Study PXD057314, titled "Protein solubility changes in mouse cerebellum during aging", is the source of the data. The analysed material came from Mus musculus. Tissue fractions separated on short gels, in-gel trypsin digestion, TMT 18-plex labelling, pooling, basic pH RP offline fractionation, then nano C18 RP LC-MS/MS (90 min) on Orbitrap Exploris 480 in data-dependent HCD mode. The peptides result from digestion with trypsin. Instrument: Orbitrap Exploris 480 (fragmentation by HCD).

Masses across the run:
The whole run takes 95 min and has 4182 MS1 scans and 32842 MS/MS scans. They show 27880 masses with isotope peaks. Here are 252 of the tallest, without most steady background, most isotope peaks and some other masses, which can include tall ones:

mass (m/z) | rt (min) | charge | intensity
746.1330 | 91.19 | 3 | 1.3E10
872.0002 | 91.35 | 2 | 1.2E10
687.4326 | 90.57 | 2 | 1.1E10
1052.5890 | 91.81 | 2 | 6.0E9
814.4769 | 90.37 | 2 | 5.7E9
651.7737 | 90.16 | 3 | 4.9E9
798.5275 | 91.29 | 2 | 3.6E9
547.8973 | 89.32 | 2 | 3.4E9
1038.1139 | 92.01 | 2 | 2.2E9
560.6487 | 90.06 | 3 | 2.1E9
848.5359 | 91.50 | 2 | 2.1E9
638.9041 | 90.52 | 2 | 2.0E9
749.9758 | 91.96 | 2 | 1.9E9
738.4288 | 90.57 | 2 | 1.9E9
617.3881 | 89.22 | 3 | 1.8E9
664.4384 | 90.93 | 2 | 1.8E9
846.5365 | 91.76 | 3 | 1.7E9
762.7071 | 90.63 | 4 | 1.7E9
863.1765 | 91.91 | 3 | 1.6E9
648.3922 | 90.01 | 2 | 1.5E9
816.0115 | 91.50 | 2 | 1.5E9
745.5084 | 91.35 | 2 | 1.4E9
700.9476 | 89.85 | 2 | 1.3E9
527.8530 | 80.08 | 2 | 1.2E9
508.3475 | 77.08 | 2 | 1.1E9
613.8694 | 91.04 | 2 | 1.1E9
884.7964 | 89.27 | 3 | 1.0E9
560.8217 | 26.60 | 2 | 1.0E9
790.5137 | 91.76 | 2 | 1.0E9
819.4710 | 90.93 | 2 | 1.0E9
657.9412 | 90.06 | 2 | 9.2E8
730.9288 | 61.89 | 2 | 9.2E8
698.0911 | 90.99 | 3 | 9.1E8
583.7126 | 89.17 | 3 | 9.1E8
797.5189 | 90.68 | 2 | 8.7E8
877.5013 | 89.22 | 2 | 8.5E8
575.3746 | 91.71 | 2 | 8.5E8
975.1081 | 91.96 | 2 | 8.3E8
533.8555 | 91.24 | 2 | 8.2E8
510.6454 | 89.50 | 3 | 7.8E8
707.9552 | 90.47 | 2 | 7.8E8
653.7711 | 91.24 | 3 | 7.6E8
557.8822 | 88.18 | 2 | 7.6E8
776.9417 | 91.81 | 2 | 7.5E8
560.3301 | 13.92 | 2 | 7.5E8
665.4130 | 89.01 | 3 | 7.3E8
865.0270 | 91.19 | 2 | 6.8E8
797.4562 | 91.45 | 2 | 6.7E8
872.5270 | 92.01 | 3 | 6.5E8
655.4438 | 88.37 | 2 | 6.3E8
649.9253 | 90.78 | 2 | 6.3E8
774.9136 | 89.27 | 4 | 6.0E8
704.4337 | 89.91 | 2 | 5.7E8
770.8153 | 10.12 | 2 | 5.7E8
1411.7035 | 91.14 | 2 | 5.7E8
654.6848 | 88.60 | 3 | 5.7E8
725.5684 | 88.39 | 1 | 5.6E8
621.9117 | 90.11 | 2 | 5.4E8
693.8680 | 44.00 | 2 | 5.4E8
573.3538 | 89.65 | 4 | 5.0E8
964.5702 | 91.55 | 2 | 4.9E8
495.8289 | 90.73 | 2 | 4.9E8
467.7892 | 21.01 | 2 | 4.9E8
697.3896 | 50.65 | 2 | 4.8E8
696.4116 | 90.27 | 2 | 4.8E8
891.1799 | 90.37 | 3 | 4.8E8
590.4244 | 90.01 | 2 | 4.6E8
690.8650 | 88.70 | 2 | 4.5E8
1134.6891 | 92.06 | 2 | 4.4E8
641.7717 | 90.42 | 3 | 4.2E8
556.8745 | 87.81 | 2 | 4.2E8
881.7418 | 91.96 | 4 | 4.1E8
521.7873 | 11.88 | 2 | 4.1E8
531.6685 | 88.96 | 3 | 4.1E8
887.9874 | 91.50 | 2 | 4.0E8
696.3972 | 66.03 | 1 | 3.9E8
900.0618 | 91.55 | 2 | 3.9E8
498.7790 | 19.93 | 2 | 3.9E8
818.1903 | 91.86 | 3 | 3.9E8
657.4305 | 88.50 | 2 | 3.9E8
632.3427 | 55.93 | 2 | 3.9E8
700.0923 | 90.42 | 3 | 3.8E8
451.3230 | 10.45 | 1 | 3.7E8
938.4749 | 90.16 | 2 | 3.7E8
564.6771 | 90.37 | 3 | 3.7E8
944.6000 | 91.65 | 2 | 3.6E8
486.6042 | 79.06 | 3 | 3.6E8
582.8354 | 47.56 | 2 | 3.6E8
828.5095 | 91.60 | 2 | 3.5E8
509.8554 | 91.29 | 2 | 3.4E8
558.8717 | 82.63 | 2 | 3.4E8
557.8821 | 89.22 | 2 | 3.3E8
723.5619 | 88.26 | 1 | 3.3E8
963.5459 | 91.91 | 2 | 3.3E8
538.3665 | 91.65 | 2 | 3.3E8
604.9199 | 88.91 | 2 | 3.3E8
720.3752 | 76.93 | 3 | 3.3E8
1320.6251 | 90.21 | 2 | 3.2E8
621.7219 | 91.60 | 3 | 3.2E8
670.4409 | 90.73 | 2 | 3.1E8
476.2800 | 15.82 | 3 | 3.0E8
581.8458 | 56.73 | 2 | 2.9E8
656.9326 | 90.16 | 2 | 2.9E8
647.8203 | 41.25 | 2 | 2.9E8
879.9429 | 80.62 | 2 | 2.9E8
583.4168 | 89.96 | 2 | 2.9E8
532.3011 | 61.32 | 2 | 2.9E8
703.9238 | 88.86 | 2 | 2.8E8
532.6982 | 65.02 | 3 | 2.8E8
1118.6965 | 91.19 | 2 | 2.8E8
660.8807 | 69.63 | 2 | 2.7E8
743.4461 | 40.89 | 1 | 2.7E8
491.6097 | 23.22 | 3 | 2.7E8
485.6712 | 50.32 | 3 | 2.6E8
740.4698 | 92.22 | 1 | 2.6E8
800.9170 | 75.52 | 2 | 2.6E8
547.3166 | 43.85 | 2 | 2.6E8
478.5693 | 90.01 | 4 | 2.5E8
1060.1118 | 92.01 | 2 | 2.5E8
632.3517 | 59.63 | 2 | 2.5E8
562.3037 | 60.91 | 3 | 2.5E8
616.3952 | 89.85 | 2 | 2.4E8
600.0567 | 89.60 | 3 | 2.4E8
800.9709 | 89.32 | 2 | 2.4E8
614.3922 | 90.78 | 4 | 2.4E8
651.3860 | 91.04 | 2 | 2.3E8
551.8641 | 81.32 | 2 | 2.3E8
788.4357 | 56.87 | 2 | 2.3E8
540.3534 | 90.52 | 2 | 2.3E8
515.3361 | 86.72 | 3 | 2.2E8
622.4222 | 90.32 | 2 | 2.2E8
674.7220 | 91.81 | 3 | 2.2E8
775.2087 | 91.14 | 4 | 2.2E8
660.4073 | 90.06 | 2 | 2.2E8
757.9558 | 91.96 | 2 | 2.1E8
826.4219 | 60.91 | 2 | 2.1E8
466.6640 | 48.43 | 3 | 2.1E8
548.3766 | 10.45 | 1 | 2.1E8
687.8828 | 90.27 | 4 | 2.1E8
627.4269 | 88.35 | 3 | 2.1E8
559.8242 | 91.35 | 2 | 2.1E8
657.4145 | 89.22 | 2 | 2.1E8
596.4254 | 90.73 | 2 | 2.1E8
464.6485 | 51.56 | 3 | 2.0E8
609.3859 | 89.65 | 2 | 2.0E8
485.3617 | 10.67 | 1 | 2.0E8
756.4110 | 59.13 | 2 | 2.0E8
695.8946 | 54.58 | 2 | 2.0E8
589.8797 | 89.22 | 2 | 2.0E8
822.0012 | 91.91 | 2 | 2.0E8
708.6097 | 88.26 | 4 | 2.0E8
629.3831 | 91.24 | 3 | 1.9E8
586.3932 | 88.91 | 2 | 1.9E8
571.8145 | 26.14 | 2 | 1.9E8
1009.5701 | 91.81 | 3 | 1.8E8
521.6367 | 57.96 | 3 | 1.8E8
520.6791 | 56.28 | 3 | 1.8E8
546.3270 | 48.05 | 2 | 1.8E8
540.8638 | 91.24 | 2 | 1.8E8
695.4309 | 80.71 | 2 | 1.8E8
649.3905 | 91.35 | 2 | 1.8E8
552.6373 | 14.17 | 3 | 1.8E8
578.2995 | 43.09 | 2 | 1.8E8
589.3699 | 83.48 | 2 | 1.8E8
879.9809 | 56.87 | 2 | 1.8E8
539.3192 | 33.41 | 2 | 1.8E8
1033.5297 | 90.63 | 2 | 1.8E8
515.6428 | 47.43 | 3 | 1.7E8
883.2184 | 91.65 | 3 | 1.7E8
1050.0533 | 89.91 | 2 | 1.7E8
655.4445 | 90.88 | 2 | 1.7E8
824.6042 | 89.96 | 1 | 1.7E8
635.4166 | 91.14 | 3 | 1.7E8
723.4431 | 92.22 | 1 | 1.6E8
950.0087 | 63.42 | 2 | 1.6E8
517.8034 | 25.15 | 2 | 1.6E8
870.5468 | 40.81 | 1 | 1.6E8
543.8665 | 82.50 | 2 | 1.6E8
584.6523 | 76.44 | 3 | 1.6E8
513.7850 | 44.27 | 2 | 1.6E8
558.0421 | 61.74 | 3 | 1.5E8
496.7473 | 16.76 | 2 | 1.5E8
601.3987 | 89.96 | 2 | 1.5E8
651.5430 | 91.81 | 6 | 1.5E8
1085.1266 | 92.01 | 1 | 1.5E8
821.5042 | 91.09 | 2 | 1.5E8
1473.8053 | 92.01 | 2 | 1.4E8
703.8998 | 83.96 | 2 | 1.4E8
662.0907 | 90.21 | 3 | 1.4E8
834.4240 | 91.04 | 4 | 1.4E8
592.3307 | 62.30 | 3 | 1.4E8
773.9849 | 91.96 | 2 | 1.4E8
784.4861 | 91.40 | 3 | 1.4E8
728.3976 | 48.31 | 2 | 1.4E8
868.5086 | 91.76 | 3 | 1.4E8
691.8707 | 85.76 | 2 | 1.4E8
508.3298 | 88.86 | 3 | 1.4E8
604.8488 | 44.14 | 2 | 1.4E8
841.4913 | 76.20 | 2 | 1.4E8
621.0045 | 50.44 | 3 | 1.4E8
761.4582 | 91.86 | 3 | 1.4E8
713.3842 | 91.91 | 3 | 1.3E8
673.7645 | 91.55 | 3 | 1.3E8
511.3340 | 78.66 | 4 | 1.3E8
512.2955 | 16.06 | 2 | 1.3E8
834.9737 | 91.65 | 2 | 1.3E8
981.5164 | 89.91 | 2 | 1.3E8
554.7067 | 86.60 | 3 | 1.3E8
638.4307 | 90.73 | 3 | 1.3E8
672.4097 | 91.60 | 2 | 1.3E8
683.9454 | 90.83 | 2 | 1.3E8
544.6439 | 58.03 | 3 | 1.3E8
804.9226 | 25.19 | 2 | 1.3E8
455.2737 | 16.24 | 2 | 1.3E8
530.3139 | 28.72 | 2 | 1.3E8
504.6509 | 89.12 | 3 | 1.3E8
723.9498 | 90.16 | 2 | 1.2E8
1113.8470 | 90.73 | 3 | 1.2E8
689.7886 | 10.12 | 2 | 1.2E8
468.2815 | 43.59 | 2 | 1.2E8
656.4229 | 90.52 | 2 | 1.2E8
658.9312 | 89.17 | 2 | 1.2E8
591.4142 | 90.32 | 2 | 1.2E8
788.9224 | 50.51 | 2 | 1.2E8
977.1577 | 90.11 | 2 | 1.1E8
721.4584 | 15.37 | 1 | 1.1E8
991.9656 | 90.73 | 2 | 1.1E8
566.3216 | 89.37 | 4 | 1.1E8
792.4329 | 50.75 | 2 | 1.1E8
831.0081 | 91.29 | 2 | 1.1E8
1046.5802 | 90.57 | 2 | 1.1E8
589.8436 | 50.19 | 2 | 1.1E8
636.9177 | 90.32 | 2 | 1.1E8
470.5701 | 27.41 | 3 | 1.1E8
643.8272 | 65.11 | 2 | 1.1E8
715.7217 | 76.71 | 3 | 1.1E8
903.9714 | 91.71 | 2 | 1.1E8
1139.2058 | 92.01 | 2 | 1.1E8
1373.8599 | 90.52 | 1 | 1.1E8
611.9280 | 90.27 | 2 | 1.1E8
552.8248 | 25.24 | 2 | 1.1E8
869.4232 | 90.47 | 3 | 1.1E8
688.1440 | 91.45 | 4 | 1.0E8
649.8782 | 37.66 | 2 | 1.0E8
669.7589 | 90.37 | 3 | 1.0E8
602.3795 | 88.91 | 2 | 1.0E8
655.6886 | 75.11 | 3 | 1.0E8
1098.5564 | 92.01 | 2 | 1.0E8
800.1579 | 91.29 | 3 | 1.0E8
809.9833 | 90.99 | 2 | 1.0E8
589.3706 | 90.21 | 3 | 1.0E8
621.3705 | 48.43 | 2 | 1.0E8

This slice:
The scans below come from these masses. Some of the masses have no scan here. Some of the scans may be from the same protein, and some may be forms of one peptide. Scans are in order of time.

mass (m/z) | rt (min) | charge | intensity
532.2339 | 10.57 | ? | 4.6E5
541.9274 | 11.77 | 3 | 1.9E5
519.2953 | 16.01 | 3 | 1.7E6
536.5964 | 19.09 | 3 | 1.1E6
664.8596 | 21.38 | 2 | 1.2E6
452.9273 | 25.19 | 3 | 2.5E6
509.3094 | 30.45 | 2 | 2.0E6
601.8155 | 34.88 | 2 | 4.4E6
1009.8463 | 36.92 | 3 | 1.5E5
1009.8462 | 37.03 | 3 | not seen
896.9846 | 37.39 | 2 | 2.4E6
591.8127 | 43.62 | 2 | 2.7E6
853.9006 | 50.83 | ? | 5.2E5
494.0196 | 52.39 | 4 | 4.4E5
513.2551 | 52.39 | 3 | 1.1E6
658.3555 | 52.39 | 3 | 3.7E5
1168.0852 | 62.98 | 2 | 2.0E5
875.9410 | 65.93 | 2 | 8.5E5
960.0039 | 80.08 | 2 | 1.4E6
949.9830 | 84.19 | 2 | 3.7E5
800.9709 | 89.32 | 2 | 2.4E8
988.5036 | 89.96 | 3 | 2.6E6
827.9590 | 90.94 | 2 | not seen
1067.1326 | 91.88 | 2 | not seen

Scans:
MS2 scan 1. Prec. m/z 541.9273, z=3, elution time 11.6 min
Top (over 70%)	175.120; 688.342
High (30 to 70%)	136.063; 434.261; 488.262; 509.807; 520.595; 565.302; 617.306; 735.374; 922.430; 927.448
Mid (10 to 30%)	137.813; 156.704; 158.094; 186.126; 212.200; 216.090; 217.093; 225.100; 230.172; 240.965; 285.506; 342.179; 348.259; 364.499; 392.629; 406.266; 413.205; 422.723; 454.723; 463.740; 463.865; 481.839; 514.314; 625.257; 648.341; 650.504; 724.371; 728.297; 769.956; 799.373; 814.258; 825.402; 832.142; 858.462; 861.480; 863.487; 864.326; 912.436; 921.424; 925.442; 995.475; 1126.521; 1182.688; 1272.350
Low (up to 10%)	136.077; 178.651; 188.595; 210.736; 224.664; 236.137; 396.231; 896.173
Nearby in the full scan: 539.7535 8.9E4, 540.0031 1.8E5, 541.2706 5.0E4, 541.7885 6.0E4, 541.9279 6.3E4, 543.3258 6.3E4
Hits: {"(tmtpro)-EMM(ox)SHAEGQQR": "firm"}
Source protein: Oxysterol-binding protein-related protein 11 (Osbpl11, Q8CI95)
What each peak is: {"175.12": "y1", "488.26": "y4", "617.31": "y5", "688.34": "y6", "825.40": "y7", "413.21": "y7 2+", "912.44": "y8", "434.26": "b1", "565.30": "b2", "799.37": "b4", "158.09": "y1-NH3", "995.48": "y9-CH4SO", "1126.52": "y10-CH4SO", "648.34": "b3-CH4SO", "735.37": "b4-CH4SO", "406.27": "a1", "520.60": "p-CH4SO 3+"}

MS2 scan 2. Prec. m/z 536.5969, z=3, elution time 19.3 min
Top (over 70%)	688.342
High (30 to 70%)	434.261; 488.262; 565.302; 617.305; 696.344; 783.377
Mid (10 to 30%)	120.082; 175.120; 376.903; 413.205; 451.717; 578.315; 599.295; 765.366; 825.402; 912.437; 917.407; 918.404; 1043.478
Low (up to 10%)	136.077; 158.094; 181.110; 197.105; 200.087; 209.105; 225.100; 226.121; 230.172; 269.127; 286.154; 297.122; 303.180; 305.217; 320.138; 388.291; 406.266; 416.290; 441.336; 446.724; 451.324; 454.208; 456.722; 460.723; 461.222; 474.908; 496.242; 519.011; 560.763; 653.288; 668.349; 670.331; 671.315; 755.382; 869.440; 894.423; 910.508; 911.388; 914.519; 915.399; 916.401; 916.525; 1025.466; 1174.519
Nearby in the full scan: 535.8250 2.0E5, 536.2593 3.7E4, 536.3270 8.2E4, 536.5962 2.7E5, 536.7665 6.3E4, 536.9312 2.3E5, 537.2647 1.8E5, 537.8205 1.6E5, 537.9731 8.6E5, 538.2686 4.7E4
Relative to scan 1, the neutral mass is about 15.99 Da lighter. Recurring here: that scan's b2, y1, y4, y5, y6, y7, y7 2+ and y8. Shifted by that mass: scan 1's b4 to 783.38.
Hits: {"(tmtpro)-EMMSHAEGQQR": "firm"}
Source protein: Oxysterol-binding protein-related protein 11 (Osbpl11, Q8CI95)
What each peak is: {"175.12": "y1", "303.18": "y2", "488.26": "y4", "617.31": "y5", "688.34": "y6", "825.40": "y7", "413.21": "y7 2+", "912.44": "y8", "456.72": "y8 2+", "1043.48": "y9", "1174.52": "y10", "434.26": "b1", "565.30": "b2", "696.34": "b3", "783.38": "b4", "460.72": "b5 2+", "496.24": "b6 2+", "560.76": "b7 2+", "158.09": "y1-NH3", "286.15": "y2-NH3", "599.30": "y5-H2O", "670.33": "y6-H2O", "671.32": "y6-NH3", "894.42": "y8-H2O", "1025.47": "y9-H2O", "765.37": "b4-H2O", "451.72": "b5-H2O 2+", "406.27": "a1", "668.35": "a3", "755.38": "a4", "181.11": "HA-CO internal", "197.11": "SH-CO internal", "209.11": "HA internal", "225.10": "SH internal", "305.22": "whole tag", "461.22": "b5 2+ 13C"}

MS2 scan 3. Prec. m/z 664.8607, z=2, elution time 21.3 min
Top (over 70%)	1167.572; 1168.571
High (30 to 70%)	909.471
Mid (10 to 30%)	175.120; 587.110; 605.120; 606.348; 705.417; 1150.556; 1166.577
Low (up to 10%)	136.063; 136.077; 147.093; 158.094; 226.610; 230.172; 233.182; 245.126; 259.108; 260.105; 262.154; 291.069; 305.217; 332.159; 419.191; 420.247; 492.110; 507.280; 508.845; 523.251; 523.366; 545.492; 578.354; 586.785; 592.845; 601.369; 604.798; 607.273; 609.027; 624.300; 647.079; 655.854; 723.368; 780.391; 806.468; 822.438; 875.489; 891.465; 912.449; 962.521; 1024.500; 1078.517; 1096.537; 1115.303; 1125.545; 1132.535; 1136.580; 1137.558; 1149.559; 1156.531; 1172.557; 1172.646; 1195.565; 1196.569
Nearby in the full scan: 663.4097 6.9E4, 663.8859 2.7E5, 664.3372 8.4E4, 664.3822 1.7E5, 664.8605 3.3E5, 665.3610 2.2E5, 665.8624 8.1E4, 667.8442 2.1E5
Hits: {"(tmtpro)-DSVVTSSSSR": "firm"}
Source protein: Nidogen-2 (Nid2, O88322)
What each peak is: {"175.12": "y1", "262.15": "y2", "523.25": "y5", "624.30": "y6", "723.37": "y7", "822.44": "y8", "909.47": "y9", "420.25": "b1", "507.28": "b2", "606.35": "b3", "705.42": "b4", "806.47": "b5", "158.09": "y1-NH3", "245.13": "y2-NH3", "332.16": "y3-NH3", "419.19": "y4-NH3", "607.27": "y6-NH3", "891.47": "y9-H2O", "875.49": "b6-H2O", "962.52": "b7-H2O", "1136.58": "b9-H2O", "578.35": "a3", "655.85": "p-H2O 2+", "305.22": "whole tag"}

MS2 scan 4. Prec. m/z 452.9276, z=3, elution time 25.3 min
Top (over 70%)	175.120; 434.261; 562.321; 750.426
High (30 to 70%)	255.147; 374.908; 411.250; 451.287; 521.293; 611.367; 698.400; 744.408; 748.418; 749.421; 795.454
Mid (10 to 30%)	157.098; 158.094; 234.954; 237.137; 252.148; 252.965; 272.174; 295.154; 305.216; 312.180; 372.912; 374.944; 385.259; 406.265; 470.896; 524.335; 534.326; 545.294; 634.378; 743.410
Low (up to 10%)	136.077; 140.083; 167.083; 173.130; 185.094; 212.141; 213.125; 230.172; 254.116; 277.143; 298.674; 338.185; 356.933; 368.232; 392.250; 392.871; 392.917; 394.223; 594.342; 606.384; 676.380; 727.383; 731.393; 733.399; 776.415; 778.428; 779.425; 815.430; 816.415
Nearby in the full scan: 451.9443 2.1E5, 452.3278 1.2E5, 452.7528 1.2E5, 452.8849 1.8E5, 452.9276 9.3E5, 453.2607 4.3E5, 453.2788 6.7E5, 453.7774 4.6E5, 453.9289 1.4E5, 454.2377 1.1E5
Hits: {"(tmtpro)-EQPSSIVHR": "firm"}
Source protein: EGF-containing fibulin-like extracellular matrix protein 2 (Efemp2, Q9WVJ9)
What each peak is: {"175.12": "y1", "312.18": "y2", "411.25": "y3", "524.34": "y4", "611.37": "y5", "698.40": "y6", "795.45": "y7", "434.26": "b1", "562.32": "b2", "158.09": "y1-NH3", "295.15": "y2-NH3", "394.22": "y3-NH3", "594.34": "y5-NH3", "778.43": "y7-NH3", "545.29": "b2-NH3", "815.43": "b5-H2O", "816.42": "b5-NH3", "406.27": "a1", "534.33": "a2", "157.10": "PS-CO internal", "167.08": "PS-H2O internal", "185.09": "PS internal", "237.14": "VH internal", "305.22": "whole tag", "779.43": "y7-NH3 13C"}

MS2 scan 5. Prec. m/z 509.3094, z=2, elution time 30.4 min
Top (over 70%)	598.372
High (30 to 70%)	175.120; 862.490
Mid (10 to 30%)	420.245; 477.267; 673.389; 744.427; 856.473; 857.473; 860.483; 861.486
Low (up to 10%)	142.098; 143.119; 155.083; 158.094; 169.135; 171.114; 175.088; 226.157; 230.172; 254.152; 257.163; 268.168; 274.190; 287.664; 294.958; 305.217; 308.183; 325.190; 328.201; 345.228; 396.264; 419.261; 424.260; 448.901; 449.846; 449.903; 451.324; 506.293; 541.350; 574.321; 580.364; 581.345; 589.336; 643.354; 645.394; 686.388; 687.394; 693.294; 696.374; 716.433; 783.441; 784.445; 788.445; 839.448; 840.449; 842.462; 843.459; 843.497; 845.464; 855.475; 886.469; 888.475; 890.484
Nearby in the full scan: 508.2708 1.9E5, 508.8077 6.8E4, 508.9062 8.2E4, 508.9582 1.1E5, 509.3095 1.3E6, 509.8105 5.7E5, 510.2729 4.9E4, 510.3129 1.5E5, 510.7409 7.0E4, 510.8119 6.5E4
Hits: {"(tmtpro)-DGPVAVR": "firm"}
Source protein: MKIAA0225 protein (Nup205, Q6ZQG1)
What each peak is: {"175.12": "y1", "274.19": "y2", "345.23": "y3", "541.35": "y5", "598.37": "y6", "420.25": "b1", "477.27": "b2", "574.32": "b3", "673.39": "b4", "744.43": "b5", "843.50": "b6", "158.09": "y1-NH3", "257.16": "y2-NH3", "328.20": "y3-NH3", "581.35": "y6-NH3", "645.39": "a4", "716.43": "a5", "143.12": "VA-CO internal", "155.08": "GP internal", "171.11": "VA internal", "254.15": "GPV internal", "268.17": "PVA internal", "325.19": "GPVA internal", "305.22": "whole tag"}

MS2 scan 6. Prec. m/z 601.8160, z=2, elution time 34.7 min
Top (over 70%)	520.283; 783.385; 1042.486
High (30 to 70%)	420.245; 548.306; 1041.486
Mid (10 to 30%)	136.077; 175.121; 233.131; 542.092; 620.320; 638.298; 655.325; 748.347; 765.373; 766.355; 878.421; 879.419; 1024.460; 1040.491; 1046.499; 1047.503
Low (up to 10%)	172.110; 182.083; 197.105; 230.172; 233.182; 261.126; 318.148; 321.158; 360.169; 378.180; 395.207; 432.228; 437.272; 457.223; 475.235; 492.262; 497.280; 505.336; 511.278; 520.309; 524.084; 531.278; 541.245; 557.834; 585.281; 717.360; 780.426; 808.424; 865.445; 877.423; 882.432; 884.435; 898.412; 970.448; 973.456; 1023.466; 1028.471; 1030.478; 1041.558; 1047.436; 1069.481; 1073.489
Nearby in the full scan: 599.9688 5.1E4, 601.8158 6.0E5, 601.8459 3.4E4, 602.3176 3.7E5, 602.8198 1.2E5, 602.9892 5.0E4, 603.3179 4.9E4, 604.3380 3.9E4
Hits: {"(tmtpro)-DQPYGRY": "firm"}
Source protein: KH domain-containing, RNA-binding, signal transduction-associated protein 3 (Khdrbs3, Q9R226)
What each peak is: {"182.08": "y1", "395.21": "y3", "655.33": "y5", "783.39": "y6", "420.25": "b1", "548.31": "b2", "808.42": "b4", "865.45": "b5", "511.28": "b6 2+", "321.16": "y2-NH3", "378.18": "y3-NH3", "541.25": "y4-NH3", "638.30": "y5-NH3", "766.36": "y6-NH3", "531.28": "b2-NH3", "520.31": "a2", "780.43": "a4", "318.15": "PYG internal", "136.08": "immonium Y"}

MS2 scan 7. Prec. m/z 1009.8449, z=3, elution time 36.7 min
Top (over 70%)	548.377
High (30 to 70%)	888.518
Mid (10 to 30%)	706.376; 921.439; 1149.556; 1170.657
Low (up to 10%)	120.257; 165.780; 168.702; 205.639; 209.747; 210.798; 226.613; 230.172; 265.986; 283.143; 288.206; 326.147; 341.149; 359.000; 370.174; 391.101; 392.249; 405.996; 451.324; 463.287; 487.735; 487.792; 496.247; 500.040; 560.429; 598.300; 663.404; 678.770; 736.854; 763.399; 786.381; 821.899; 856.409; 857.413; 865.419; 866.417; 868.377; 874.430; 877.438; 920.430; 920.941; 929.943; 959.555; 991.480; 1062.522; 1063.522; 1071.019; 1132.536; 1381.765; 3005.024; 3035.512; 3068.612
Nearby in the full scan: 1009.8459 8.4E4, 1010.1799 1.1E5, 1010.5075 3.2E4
Hits: {"(tmtpro)-SAQDGNNASPSHTASQPNAPQDPK(tmtpro)": "firm"}
Source protein: E3 ubiquitin-protein ligase DZIP3 (Dzip3, Q7TPV2)
What each peak is: {"451.32": "y1", "548.38": "y2", "663.40": "y3", "888.52": "y5", "959.56": "y6", "1170.66": "y8", "392.25": "b1", "463.29": "b2", "706.38": "b4", "763.40": "b5", "877.44": "b6", "991.48": "b7", "1062.52": "b8", "1149.56": "b9", "786.38": "b13 2+", "821.90": "b14 2+", "865.42": "b15 2+", "1132.54": "b9-NH3", "856.41": "b15-H2O 2+", "920.43": "b16-H2O 2+", "283.14": "PNA internal", "326.15": "SHT internal", "341.15": "PQD internal", "370.17": "NASP internal"}

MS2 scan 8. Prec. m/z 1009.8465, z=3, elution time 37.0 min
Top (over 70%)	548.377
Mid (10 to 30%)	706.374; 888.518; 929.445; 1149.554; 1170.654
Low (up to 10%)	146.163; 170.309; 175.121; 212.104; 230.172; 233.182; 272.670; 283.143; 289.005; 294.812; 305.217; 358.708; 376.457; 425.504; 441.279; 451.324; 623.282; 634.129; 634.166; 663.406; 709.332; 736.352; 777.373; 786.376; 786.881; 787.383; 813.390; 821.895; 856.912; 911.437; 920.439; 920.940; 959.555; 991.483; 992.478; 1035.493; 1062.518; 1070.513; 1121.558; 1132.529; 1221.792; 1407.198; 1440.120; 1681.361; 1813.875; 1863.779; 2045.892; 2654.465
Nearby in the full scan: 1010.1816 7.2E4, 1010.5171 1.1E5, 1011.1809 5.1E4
The same precursor as scan 7 and at about the same time. The peaks in common include that scan's b13 2+, b14 2+, y1, y2, y3, y5, y6 and y8.
Hits: {"(tmtpro)-SAQDGNNASPSHTASQPNAPQDPK(tmtpro)": "firm"}
Source protein: E3 ubiquitin-protein ligase DZIP3 (Dzip3, Q7TPV2)
What each peak is: {"451.32": "y1", "548.38": "y2", "663.41": "y3", "888.52": "y5", "959.56": "y6", "1170.65": "y8", "706.37": "b4", "991.48": "b7", "1062.52": "b8", "1149.55": "b9", "786.38": "b13 2+", "821.90": "b14 2+", "929.45": "b16 2+", "1070.51": "b19 2+", "1132.53": "b9-NH3", "777.37": "b13-H2O 2+", "813.39": "b14-NH3 2+", "920.44": "b16-H2O 2+", "1121.56": "a9", "212.10": "PN internal", "283.14": "PNA internal", "623.28": "PNAPQD internal", "305.22": "whole tag", "786.88": "b13 2+ 13C", "787.38": "b13 2+ 13C2", "920.94": "b16-H2O 2+ 13C"}

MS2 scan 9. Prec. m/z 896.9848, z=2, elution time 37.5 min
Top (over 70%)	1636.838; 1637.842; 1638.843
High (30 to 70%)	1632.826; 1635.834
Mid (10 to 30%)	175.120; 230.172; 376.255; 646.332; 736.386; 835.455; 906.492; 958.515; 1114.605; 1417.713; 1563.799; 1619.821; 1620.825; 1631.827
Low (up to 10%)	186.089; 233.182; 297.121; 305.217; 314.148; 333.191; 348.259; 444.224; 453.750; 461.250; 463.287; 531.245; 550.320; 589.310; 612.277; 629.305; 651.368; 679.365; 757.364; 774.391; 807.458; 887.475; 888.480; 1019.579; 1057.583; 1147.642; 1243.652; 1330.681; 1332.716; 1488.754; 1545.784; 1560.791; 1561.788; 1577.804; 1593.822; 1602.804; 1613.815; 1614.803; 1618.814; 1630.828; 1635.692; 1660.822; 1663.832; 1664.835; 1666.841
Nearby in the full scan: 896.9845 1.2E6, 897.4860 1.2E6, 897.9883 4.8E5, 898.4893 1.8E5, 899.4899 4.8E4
Hits: {"(tmtpro)-ASSEGVAIQGQQGTR": "firm"}
Source protein: MKIAA0225 protein (Nup205, Q6ZQG1)
What each peak is: {"175.12": "y1", "333.19": "y3", "461.25": "y4", "589.31": "y5", "646.33": "y6", "774.39": "y7", "887.48": "y8", "958.52": "y9", "1057.58": "y10", "1114.61": "y11", "1243.65": "y12", "1330.68": "y13", "1417.71": "y14", "376.26": "b1", "463.29": "b2", "550.32": "b3", "679.37": "b4", "736.39": "b5", "835.46": "b6", "906.49": "b7", "1019.58": "b8", "1147.64": "b9", "1332.72": "b11", "444.22": "y4-NH3", "629.31": "y6-NH3", "757.36": "y7-NH3", "348.26": "a1", "651.37": "a4", "807.46": "a6", "314.15": "QGQ internal", "305.22": "whole tag"}

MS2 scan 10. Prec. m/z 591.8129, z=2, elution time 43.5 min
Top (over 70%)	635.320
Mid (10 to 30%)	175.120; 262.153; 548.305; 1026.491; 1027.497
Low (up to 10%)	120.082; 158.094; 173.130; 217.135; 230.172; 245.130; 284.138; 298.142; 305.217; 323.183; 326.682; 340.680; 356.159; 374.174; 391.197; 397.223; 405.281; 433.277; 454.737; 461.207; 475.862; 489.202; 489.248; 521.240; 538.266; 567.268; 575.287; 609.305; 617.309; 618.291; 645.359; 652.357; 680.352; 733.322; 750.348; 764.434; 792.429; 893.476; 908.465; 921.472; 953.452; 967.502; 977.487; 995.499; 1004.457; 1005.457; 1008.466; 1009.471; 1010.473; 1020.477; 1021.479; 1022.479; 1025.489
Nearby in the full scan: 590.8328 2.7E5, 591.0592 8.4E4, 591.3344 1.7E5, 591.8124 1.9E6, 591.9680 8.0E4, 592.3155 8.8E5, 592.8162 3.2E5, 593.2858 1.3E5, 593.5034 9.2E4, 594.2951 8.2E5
Hits: {"(tmtpro)-QDPFESR": "firm"}
Source protein: Oxysterol-binding protein-related protein 11 (Osbpl11, Q8CI95)
What each peak is: {"175.12": "y1", "262.15": "y2", "391.20": "y3", "538.27": "y4", "635.32": "y5", "750.35": "y6", "433.28": "b1", "548.31": "b2", "645.36": "b3", "792.43": "b4", "921.47": "b5", "158.09": "y1-NH3", "374.17": "y3-NH3", "521.24": "y4-NH3", "617.31": "y5-H2O", "618.29": "y5-NH3", "733.32": "y6-NH3", "405.28": "a1", "764.43": "a4", "893.48": "a5", "217.14": "PF-CO internal", "245.13": "PF internal", "461.21": "PFES internal", "489.20": "DPFE internal", "120.08": "immonium F", "305.22": "whole tag"}

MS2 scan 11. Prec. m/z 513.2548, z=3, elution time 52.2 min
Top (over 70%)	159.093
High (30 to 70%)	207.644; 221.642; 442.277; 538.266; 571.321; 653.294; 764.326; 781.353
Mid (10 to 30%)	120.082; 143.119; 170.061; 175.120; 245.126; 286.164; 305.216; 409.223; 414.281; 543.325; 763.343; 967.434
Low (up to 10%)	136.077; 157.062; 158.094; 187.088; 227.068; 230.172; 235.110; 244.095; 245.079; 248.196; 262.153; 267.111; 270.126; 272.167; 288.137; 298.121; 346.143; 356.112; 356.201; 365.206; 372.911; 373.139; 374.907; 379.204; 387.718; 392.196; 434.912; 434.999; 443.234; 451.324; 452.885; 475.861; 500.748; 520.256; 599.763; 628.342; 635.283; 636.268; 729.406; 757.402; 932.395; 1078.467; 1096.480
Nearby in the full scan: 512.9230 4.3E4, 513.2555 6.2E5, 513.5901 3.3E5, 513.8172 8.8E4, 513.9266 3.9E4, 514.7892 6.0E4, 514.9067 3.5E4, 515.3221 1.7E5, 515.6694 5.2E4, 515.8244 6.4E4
Hits: {"(tmtpro)-HEWQDEFSR": "firm"}
Source protein: F-box only protein 4 (Fbxo4, Q8CHQ0)
What each peak is: {"175.12": "y1", "262.15": "y2", "409.22": "y3", "538.27": "y4", "653.29": "y5", "781.35": "y6", "967.43": "y7", "1096.48": "y8", "442.28": "b1", "221.64": "b1 2+", "571.32": "b2", "286.16": "b2 2+", "757.40": "b3", "379.20": "b3 2+", "443.23": "b4 2+", "500.75": "b5 2+", "158.09": "y1-NH3", "245.13": "y2-NH3", "392.20": "y3-NH3", "520.26": "y4-H2O", "635.28": "y5-H2O", "636.27": "y5-NH3", "763.34": "y6-H2O", "764.33": "y6-NH3", "1078.47": "y8-H2O", "414.28": "a1", "543.33": "a2", "729.41": "a3", "227.07": "DE-H2O internal", "235.11": "FS internal", "244.10": "QD internal", "245.08": "DE internal", "373.14": "QDE internal", "120.08": "immonium F", "159.09": "immonium W", "305.22": "whole tag"}

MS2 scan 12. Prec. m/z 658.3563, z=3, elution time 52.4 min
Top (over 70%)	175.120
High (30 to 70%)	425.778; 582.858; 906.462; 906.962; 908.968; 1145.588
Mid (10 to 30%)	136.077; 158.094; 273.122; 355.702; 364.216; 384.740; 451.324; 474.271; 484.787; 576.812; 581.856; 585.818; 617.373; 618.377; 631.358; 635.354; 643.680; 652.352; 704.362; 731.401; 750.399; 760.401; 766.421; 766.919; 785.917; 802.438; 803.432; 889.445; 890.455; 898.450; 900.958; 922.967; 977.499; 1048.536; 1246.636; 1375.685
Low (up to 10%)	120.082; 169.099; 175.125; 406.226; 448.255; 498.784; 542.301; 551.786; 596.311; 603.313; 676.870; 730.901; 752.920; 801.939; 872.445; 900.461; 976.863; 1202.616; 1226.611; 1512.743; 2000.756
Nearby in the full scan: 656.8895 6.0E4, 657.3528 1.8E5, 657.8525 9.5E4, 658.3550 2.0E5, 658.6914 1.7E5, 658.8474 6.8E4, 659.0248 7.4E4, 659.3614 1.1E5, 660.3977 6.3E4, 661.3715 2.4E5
Hits: {"(tmtpro)-RHETPASSVTEALDR": "firm"}
Source protein: A-kinase anchor protein 10, mitochondrial (Akap10, O88845)
What each peak is: {"175.12": "y1", "474.27": "y4", "603.31": "y5", "704.36": "y6", "803.43": "y7", "977.50": "y9", "1048.54": "y10", "1145.59": "y11", "1246.64": "y12", "1375.69": "y13", "1512.74": "y14", "364.22": "b3 2+", "498.78": "b6 2+", "542.30": "b7 2+", "585.82": "b8 2+", "635.35": "b9 2+", "750.40": "b11 2+", "785.92": "b12 2+", "158.09": "y1-NH3", "273.12": "y2-NH3", "355.70": "b3-NH3 2+", "406.23": "b4-NH3 2+", "576.81": "b8-H2O 2+", "676.87": "b10-H2O 2+", "652.35": "p-H2O 3+", "169.10": "PA internal"}

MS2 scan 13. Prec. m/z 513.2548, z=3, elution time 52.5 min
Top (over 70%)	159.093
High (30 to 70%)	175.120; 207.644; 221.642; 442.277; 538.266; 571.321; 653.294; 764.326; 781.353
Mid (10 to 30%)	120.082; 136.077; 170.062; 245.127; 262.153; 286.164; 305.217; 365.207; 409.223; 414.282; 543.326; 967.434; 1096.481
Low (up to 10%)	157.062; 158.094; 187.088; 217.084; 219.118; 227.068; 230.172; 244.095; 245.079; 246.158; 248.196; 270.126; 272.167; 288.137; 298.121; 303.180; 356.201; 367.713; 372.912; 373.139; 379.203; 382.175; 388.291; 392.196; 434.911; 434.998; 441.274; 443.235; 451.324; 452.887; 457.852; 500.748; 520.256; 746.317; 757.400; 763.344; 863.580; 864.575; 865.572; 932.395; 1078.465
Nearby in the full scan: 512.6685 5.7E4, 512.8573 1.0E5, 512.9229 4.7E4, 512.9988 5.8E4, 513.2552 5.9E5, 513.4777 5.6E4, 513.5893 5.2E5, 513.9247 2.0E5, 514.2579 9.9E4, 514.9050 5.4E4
The same precursor as scan 11 and at about the same time. The peaks in common include that scan's y1, y2, y3, y4, y5, y6, y7 and y8.
Hits: {"(tmtpro)-HEWQDEFSR": "firm"}
Source protein: F-box only protein 4 (Fbxo4, Q8CHQ0)
What each peak is: {"175.12": "y1", "262.15": "y2", "409.22": "y3", "538.27": "y4", "653.29": "y5", "781.35": "y6", "967.43": "y7", "1096.48": "y8", "442.28": "b1", "221.64": "b1 2+", "571.32": "b2", "286.16": "b2 2+", "757.40": "b3", "379.20": "b3 2+", "443.24": "b4 2+", "500.75": "b5 2+", "158.09": "y1-NH3", "245.13": "y2-NH3", "392.20": "y3-NH3", "520.26": "y4-H2O", "763.34": "y6-H2O", "764.33": "y6-NH3", "382.18": "y6-H2O 2+", "1078.47": "y8-H2O", "414.28": "a1", "543.33": "a2", "217.08": "DE-CO internal", "227.07": "DE-H2O internal", "244.10": "QD internal", "245.08": "DE internal", "373.14": "QDE internal", "120.08": "immonium F", "159.09": "immonium W", "305.22": "whole tag"}

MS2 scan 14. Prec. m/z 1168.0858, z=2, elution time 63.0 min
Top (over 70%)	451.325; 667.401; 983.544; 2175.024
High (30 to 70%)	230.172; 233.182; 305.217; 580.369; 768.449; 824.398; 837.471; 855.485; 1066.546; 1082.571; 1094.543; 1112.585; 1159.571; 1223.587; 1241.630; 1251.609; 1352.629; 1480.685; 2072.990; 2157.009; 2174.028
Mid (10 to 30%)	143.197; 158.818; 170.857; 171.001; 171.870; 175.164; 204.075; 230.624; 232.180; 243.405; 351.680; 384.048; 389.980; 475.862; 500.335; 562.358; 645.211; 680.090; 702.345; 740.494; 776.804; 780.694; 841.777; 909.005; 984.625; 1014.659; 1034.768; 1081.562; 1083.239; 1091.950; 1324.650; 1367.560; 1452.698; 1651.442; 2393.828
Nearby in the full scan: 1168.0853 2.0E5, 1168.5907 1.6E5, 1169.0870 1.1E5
Hits: {"(ac)-MMENNK(tmtpro)EEGASTSEK(tmtpro)": "firm"}
Source protein: Transcriptional regulator ATRX (Atrx, Q61687)
What each peak is: {"451.33": "y1", "580.37": "y2", "667.40": "y3", "768.45": "y4", "855.49": "y5", "983.54": "y7", "1112.59": "y8", "1241.63": "y9", "837.47": "y10 2+", "1081.56": "y14 2+", "1094.54": "b6", "1223.59": "b7", "1352.63": "b8", "1480.69": "b10", "562.36": "y2-H2O", "645.21": "b5-NH3", "1066.55": "a6", "1452.70": "a10", "1159.57": "p-NH3 2+", "305.22": "whole tag"}

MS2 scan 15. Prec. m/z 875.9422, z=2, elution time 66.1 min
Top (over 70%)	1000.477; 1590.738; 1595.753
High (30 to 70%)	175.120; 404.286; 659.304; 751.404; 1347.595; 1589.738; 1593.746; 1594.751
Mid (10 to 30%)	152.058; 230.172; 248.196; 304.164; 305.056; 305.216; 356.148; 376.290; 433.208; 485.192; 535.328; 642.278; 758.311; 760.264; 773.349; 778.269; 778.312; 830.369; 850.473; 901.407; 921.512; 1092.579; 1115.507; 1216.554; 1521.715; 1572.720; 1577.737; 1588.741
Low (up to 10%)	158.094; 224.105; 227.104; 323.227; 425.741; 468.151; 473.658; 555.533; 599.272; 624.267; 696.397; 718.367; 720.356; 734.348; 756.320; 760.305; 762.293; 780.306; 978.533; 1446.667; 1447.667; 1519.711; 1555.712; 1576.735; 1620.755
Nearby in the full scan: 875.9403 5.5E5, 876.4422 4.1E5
Hits: {"(tmtpro)-VMTDVAGNPEEER": "firm"}
Source protein: SWI/SNF-related matrix-associated actin-dependent regulator of chromatin subfamily D member 3 (Smarcd3, Q6P9Z1)
What each peak is: {"175.12": "y1", "304.16": "y2", "433.21": "y3", "659.30": "y5", "773.35": "y6", "830.37": "y7", "901.41": "y8", "1000.48": "y9", "1115.51": "y10", "1216.55": "y11", "1347.60": "y12", "404.29": "b1", "535.33": "b2", "751.40": "b4", "850.47": "b5", "921.51": "b6", "978.53": "b7", "1092.58": "b8", "158.09": "y1-NH3", "642.28": "y5-NH3", "756.32": "y6-NH3", "376.29": "a1", "227.10": "PE internal", "356.15": "PEE internal", "485.19": "PEEE internal", "305.22": "whole tag"}

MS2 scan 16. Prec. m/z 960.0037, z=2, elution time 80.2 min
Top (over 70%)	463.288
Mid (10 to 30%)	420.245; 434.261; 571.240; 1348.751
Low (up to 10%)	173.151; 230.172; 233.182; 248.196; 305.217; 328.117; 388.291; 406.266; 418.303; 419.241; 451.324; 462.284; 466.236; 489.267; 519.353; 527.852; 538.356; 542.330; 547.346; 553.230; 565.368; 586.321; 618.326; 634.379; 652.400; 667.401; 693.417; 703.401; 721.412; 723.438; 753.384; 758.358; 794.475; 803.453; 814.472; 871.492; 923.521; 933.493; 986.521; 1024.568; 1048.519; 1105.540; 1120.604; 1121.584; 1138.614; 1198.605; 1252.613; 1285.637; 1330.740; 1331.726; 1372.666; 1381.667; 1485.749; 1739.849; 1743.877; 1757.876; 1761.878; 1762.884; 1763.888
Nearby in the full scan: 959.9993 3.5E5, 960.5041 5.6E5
Hits: {"(tmtpro)-EISSPDDGFESK(tmtpro)": "firm"}
Source protein: N-acetylated-alpha-linked acidic dipeptidase 2 (Naalad2, Q9CZR2)
What each peak is: {"451.32": "y1", "538.36": "y2", "667.40": "y3", "814.47": "y4", "871.49": "y5", "986.52": "y6", "1198.61": "y8", "1285.64": "y9", "1372.67": "y10", "1485.75": "y11", "434.26": "b1", "547.35": "b2", "634.38": "b3", "721.41": "b4", "933.49": "b6", "1048.52": "b7", "1105.54": "b8", "1252.61": "b9", "1381.67": "b10", "703.40": "b4-H2O", "406.27": "a1", "519.35": "a2", "693.42": "a4", "328.12": "PDD internal", "305.22": "whole tag"}

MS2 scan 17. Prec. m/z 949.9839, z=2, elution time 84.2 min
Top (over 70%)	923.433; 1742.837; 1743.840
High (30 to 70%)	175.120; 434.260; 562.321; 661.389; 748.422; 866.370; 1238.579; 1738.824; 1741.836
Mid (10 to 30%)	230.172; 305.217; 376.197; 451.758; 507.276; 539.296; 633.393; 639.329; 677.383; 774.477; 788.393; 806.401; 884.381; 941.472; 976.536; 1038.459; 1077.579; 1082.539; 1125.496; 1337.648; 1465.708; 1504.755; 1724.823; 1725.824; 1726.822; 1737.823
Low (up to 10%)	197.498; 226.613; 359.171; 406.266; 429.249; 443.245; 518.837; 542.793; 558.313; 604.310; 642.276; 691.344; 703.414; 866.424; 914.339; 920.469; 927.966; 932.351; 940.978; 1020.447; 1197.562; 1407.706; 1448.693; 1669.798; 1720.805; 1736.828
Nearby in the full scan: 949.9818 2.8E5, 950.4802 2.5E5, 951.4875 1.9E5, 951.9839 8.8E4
Hits: {"(tmtpro)-EQVLSDTMSVENSR": "firm"}
Source protein: Lysosomal-trafficking regulator (Lyst, P97412)
What each peak is: {"175.12": "y1", "376.20": "y3", "604.31": "y5", "691.34": "y6", "923.43": "y8", "1038.46": "y9", "1125.50": "y10", "1238.58": "y11", "1337.65": "y12", "1465.71": "y13", "434.26": "b1", "562.32": "b2", "661.39": "b3", "774.48": "b4", "976.54": "b6", "1077.58": "b7", "359.17": "y3-NH3", "1020.45": "y9-H2O", "1448.69": "y13-NH3", "406.27": "a1", "633.39": "a3", "940.98": "p-H2O 2+", "941.47": "p-NH3 2+", "305.22": "whole tag"}
Probably co-isolated: (tmtpro)-ETAAAHQASSSPPIDAATAEPYGFR/3 at m/z 950.48, with y5 639.33, b4 677.38, b5 748.42, y10 1082.54, y11 1197.56, y13 1407.71, y14 1504.76

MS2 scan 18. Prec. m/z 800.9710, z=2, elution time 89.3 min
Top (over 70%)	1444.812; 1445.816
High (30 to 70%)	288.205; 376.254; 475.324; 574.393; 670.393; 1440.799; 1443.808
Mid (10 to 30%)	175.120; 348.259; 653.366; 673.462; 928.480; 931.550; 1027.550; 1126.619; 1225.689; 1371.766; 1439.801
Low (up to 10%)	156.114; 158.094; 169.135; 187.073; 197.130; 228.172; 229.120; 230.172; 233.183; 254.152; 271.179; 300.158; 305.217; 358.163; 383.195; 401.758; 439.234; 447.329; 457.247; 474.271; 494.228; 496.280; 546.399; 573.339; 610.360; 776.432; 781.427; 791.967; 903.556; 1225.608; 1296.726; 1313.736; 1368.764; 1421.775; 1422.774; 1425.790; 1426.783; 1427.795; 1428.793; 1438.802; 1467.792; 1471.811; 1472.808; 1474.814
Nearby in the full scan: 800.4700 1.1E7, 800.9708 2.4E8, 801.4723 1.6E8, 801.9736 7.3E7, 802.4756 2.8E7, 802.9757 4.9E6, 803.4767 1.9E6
Hits: {"(tmtpro)-AVVVEEPVGELR": "firm"}
Source protein: Phosphoribosylformylglycinamidine synthase (Pfas, Q5SUR0)
What each peak is: {"175.12": "y1", "288.21": "y2", "474.27": "y4", "573.34": "y5", "670.39": "y6", "928.48": "y8", "1027.55": "y9", "1126.62": "y10", "1225.69": "y11", "376.25": "b1", "475.32": "b2", "574.39": "b3", "673.46": "b4", "931.55": "b6", "1313.74": "b10", "158.09": "y1-NH3", "271.18": "y2-NH3", "457.25": "y4-NH3", "653.37": "y6-NH3", "781.43": "y7-H2O", "348.26": "a1", "447.33": "a2", "546.40": "a3", "903.56": "a6", "791.97": "p-H2O 2+", "169.14": "PV-CO internal", "187.07": "GE internal", "197.13": "PV internal", "229.12": "VE internal", "254.15": "PVG internal", "300.16": "GEL internal", "358.16": "VEE internal", "383.20": "EPVG internal", "496.28": "PVGEL internal", "305.22": "whole tag"}

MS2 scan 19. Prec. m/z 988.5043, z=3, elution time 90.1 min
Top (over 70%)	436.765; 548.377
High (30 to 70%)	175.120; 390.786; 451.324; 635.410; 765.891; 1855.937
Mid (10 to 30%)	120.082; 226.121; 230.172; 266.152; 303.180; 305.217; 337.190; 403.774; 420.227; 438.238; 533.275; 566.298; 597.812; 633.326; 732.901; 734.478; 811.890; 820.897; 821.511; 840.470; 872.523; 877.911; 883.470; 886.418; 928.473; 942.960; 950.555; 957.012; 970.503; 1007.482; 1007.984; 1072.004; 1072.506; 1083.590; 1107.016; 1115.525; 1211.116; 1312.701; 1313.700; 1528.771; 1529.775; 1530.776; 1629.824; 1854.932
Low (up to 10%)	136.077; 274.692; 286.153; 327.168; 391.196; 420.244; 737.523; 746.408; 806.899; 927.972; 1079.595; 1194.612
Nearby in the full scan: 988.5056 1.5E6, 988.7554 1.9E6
Hits: {"(tmtpro)-DRFGLEGDEESTMLEESVSPK(tmtpro)": "firm"}
Source protein: Talin-2 (Tln2, Q71LX4)
What each peak is: {"451.32": "y1", "548.38": "y2", "274.69": "y2 2+", "635.41": "y3", "734.48": "y4", "821.51": "y5", "950.56": "y6", "420.24": "b1", "1079.60": "b7", "1194.61": "b8", "597.81": "b8 2+", "820.90": "b12 2+", "886.42": "b13 2+", "942.96": "b14 2+", "1007.48": "b15 2+", "1072.00": "b16 2+", "1115.53": "b17 2+", "811.89": "b12-H2O 2+", "877.91": "b13-NH3 2+", "1107.02": "b17-NH3 2+", "120.08": "immonium F", "305.22": "whole tag", "1007.98": "b15 2+ 13C", "1072.51": "b16 2+ 13C"}

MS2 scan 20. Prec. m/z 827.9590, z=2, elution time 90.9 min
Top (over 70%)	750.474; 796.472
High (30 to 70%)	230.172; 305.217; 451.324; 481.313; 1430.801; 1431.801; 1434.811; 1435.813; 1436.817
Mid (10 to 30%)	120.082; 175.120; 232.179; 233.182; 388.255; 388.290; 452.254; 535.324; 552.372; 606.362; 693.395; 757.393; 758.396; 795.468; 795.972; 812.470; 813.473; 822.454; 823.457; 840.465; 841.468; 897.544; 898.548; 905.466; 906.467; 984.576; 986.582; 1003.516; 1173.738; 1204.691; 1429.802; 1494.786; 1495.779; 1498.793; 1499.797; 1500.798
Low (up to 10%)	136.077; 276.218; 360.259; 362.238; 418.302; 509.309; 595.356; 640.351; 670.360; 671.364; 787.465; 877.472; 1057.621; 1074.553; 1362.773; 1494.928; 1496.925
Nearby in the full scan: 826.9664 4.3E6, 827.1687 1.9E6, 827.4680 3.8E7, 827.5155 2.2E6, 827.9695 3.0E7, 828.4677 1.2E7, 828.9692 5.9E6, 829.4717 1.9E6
Hits: {"(tmtpro)-GFMFSQAMK(tmtpro)": "good"}
Source protein: A-kinase anchor protein 10, mitochondrial (Akap10, O88845)
What each peak is: {"451.32": "y1", "362.24": "b1", "509.31": "b2", "640.35": "b3", "481.31": "a2", "120.08": "immonium F", "305.22": "whole tag"}

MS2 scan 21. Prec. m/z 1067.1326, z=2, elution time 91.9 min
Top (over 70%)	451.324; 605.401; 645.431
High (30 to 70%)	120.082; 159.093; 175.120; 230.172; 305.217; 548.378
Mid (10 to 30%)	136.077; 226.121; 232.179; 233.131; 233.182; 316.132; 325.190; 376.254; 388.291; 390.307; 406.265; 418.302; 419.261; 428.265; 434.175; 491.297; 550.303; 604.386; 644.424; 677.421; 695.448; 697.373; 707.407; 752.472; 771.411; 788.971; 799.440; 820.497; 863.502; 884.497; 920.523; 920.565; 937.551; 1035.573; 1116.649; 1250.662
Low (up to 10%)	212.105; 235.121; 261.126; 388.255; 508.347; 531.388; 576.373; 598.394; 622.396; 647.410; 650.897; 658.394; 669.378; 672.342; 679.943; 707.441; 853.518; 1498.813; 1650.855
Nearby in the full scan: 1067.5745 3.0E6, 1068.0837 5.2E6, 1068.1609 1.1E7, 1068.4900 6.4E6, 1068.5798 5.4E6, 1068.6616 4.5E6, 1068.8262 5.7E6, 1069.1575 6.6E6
Hits: {"(tmtpro)-WIPTSNPLPQPFK(tmtpro)": "firm"}
Source protein: Pannexin-2 (Panx2, Q6IMP4)
What each peak is: {"451.32": "y1", "598.39": "y2", "695.45": "y3", "920.57": "y5", "491.30": "b1", "604.39": "b2", "325.19": "NPL internal", "120.08": "immonium F", "159.09": "immonium W", "305.22": "whole tag"}

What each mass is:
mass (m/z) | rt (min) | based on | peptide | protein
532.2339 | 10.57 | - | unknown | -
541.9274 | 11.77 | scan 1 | (tmtpro)-EMM(ox)SHAEGQQR | Osbpl11
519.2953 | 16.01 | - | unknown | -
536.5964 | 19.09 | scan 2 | (tmtpro)-EMMSHAEGQQR | Osbpl11
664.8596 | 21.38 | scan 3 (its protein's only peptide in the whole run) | (tmtpro)-DSVVTSSSSR | Nid2 (rests on one peptide)
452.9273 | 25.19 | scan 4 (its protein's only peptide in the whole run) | (tmtpro)-EQPSSIVHR | Efemp2 (rests on one peptide)
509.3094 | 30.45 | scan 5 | (tmtpro)-DGPVAVR | Nup205
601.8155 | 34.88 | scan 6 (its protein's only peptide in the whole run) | (tmtpro)-DQPYGRY | Khdrbs3 (rests on one peptide)
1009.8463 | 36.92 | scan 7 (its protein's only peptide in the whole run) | (tmtpro)-SAQDGNNASPSHTASQPNAPQDPK(tmtpro) | Dzip3 (rests on one peptide)
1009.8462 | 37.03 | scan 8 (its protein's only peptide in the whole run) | (tmtpro)-SAQDGNNASPSHTASQPNAPQDPK(tmtpro) | Dzip3 (rests on one peptide)
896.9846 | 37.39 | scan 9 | (tmtpro)-ASSEGVAIQGQQGTR | Nup205
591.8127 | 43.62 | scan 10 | (tmtpro)-QDPFESR | Osbpl11
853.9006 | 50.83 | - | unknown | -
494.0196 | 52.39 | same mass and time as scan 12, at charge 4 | (tmtpro)-RHETPASSVTEALDR | Akap10
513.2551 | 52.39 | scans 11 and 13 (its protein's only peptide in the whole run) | (tmtpro)-HEWQDEFSR | Fbxo4 (rests on one peptide)
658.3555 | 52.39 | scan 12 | (tmtpro)-RHETPASSVTEALDR | Akap10
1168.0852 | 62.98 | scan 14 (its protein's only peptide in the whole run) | (ac)-MMENNK(tmtpro)EEGASTSEK(tmtpro) | Atrx (rests on one peptide)
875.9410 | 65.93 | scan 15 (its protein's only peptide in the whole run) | (tmtpro)-VMTDVAGNPEEER | Smarcd3 (rests on one peptide)
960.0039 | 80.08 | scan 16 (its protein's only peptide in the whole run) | (tmtpro)-EISSPDDGFESK(tmtpro) | Naalad2 (rests on one peptide)
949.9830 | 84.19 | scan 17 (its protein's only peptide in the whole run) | (tmtpro)-EQVLSDTMSVENSR | Lyst (rests on one peptide)
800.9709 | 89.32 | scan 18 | (tmtpro)-AVVVEEPVGELR | Pfas
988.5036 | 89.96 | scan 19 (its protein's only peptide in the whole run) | (tmtpro)-DRFGLEGDEESTMLEESVSPK(tmtpro) | Tln2 (rests on one peptide)
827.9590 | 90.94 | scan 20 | (tmtpro)-GFMFSQAMK(tmtpro) | Akap10
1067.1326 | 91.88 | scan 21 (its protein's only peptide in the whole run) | (tmtpro)-WIPTSNPLPQPFK(tmtpro) | Panx2 (rests on one peptide)

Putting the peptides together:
- Scans 1, 2 and 10: 2 peptides of Oxysterol-binding protein-related protein 11 (Osbpl11, Q8CI95). These scans cover residues 227-237 and 674-680 of its 751 residues.
- Scans 5 and 9: 2 peptides of MKIAA0225 protein (Nup205, Q6ZQG1). These scans cover residues 129-143 and 1107-1113 of its 2067 residues.
- Scans 12 and 20: 2 peptides of A-kinase anchor protein 10, mitochondrial (Akap10, O88845). These scans cover residues 191-205 and 612-620 of its 662 residues.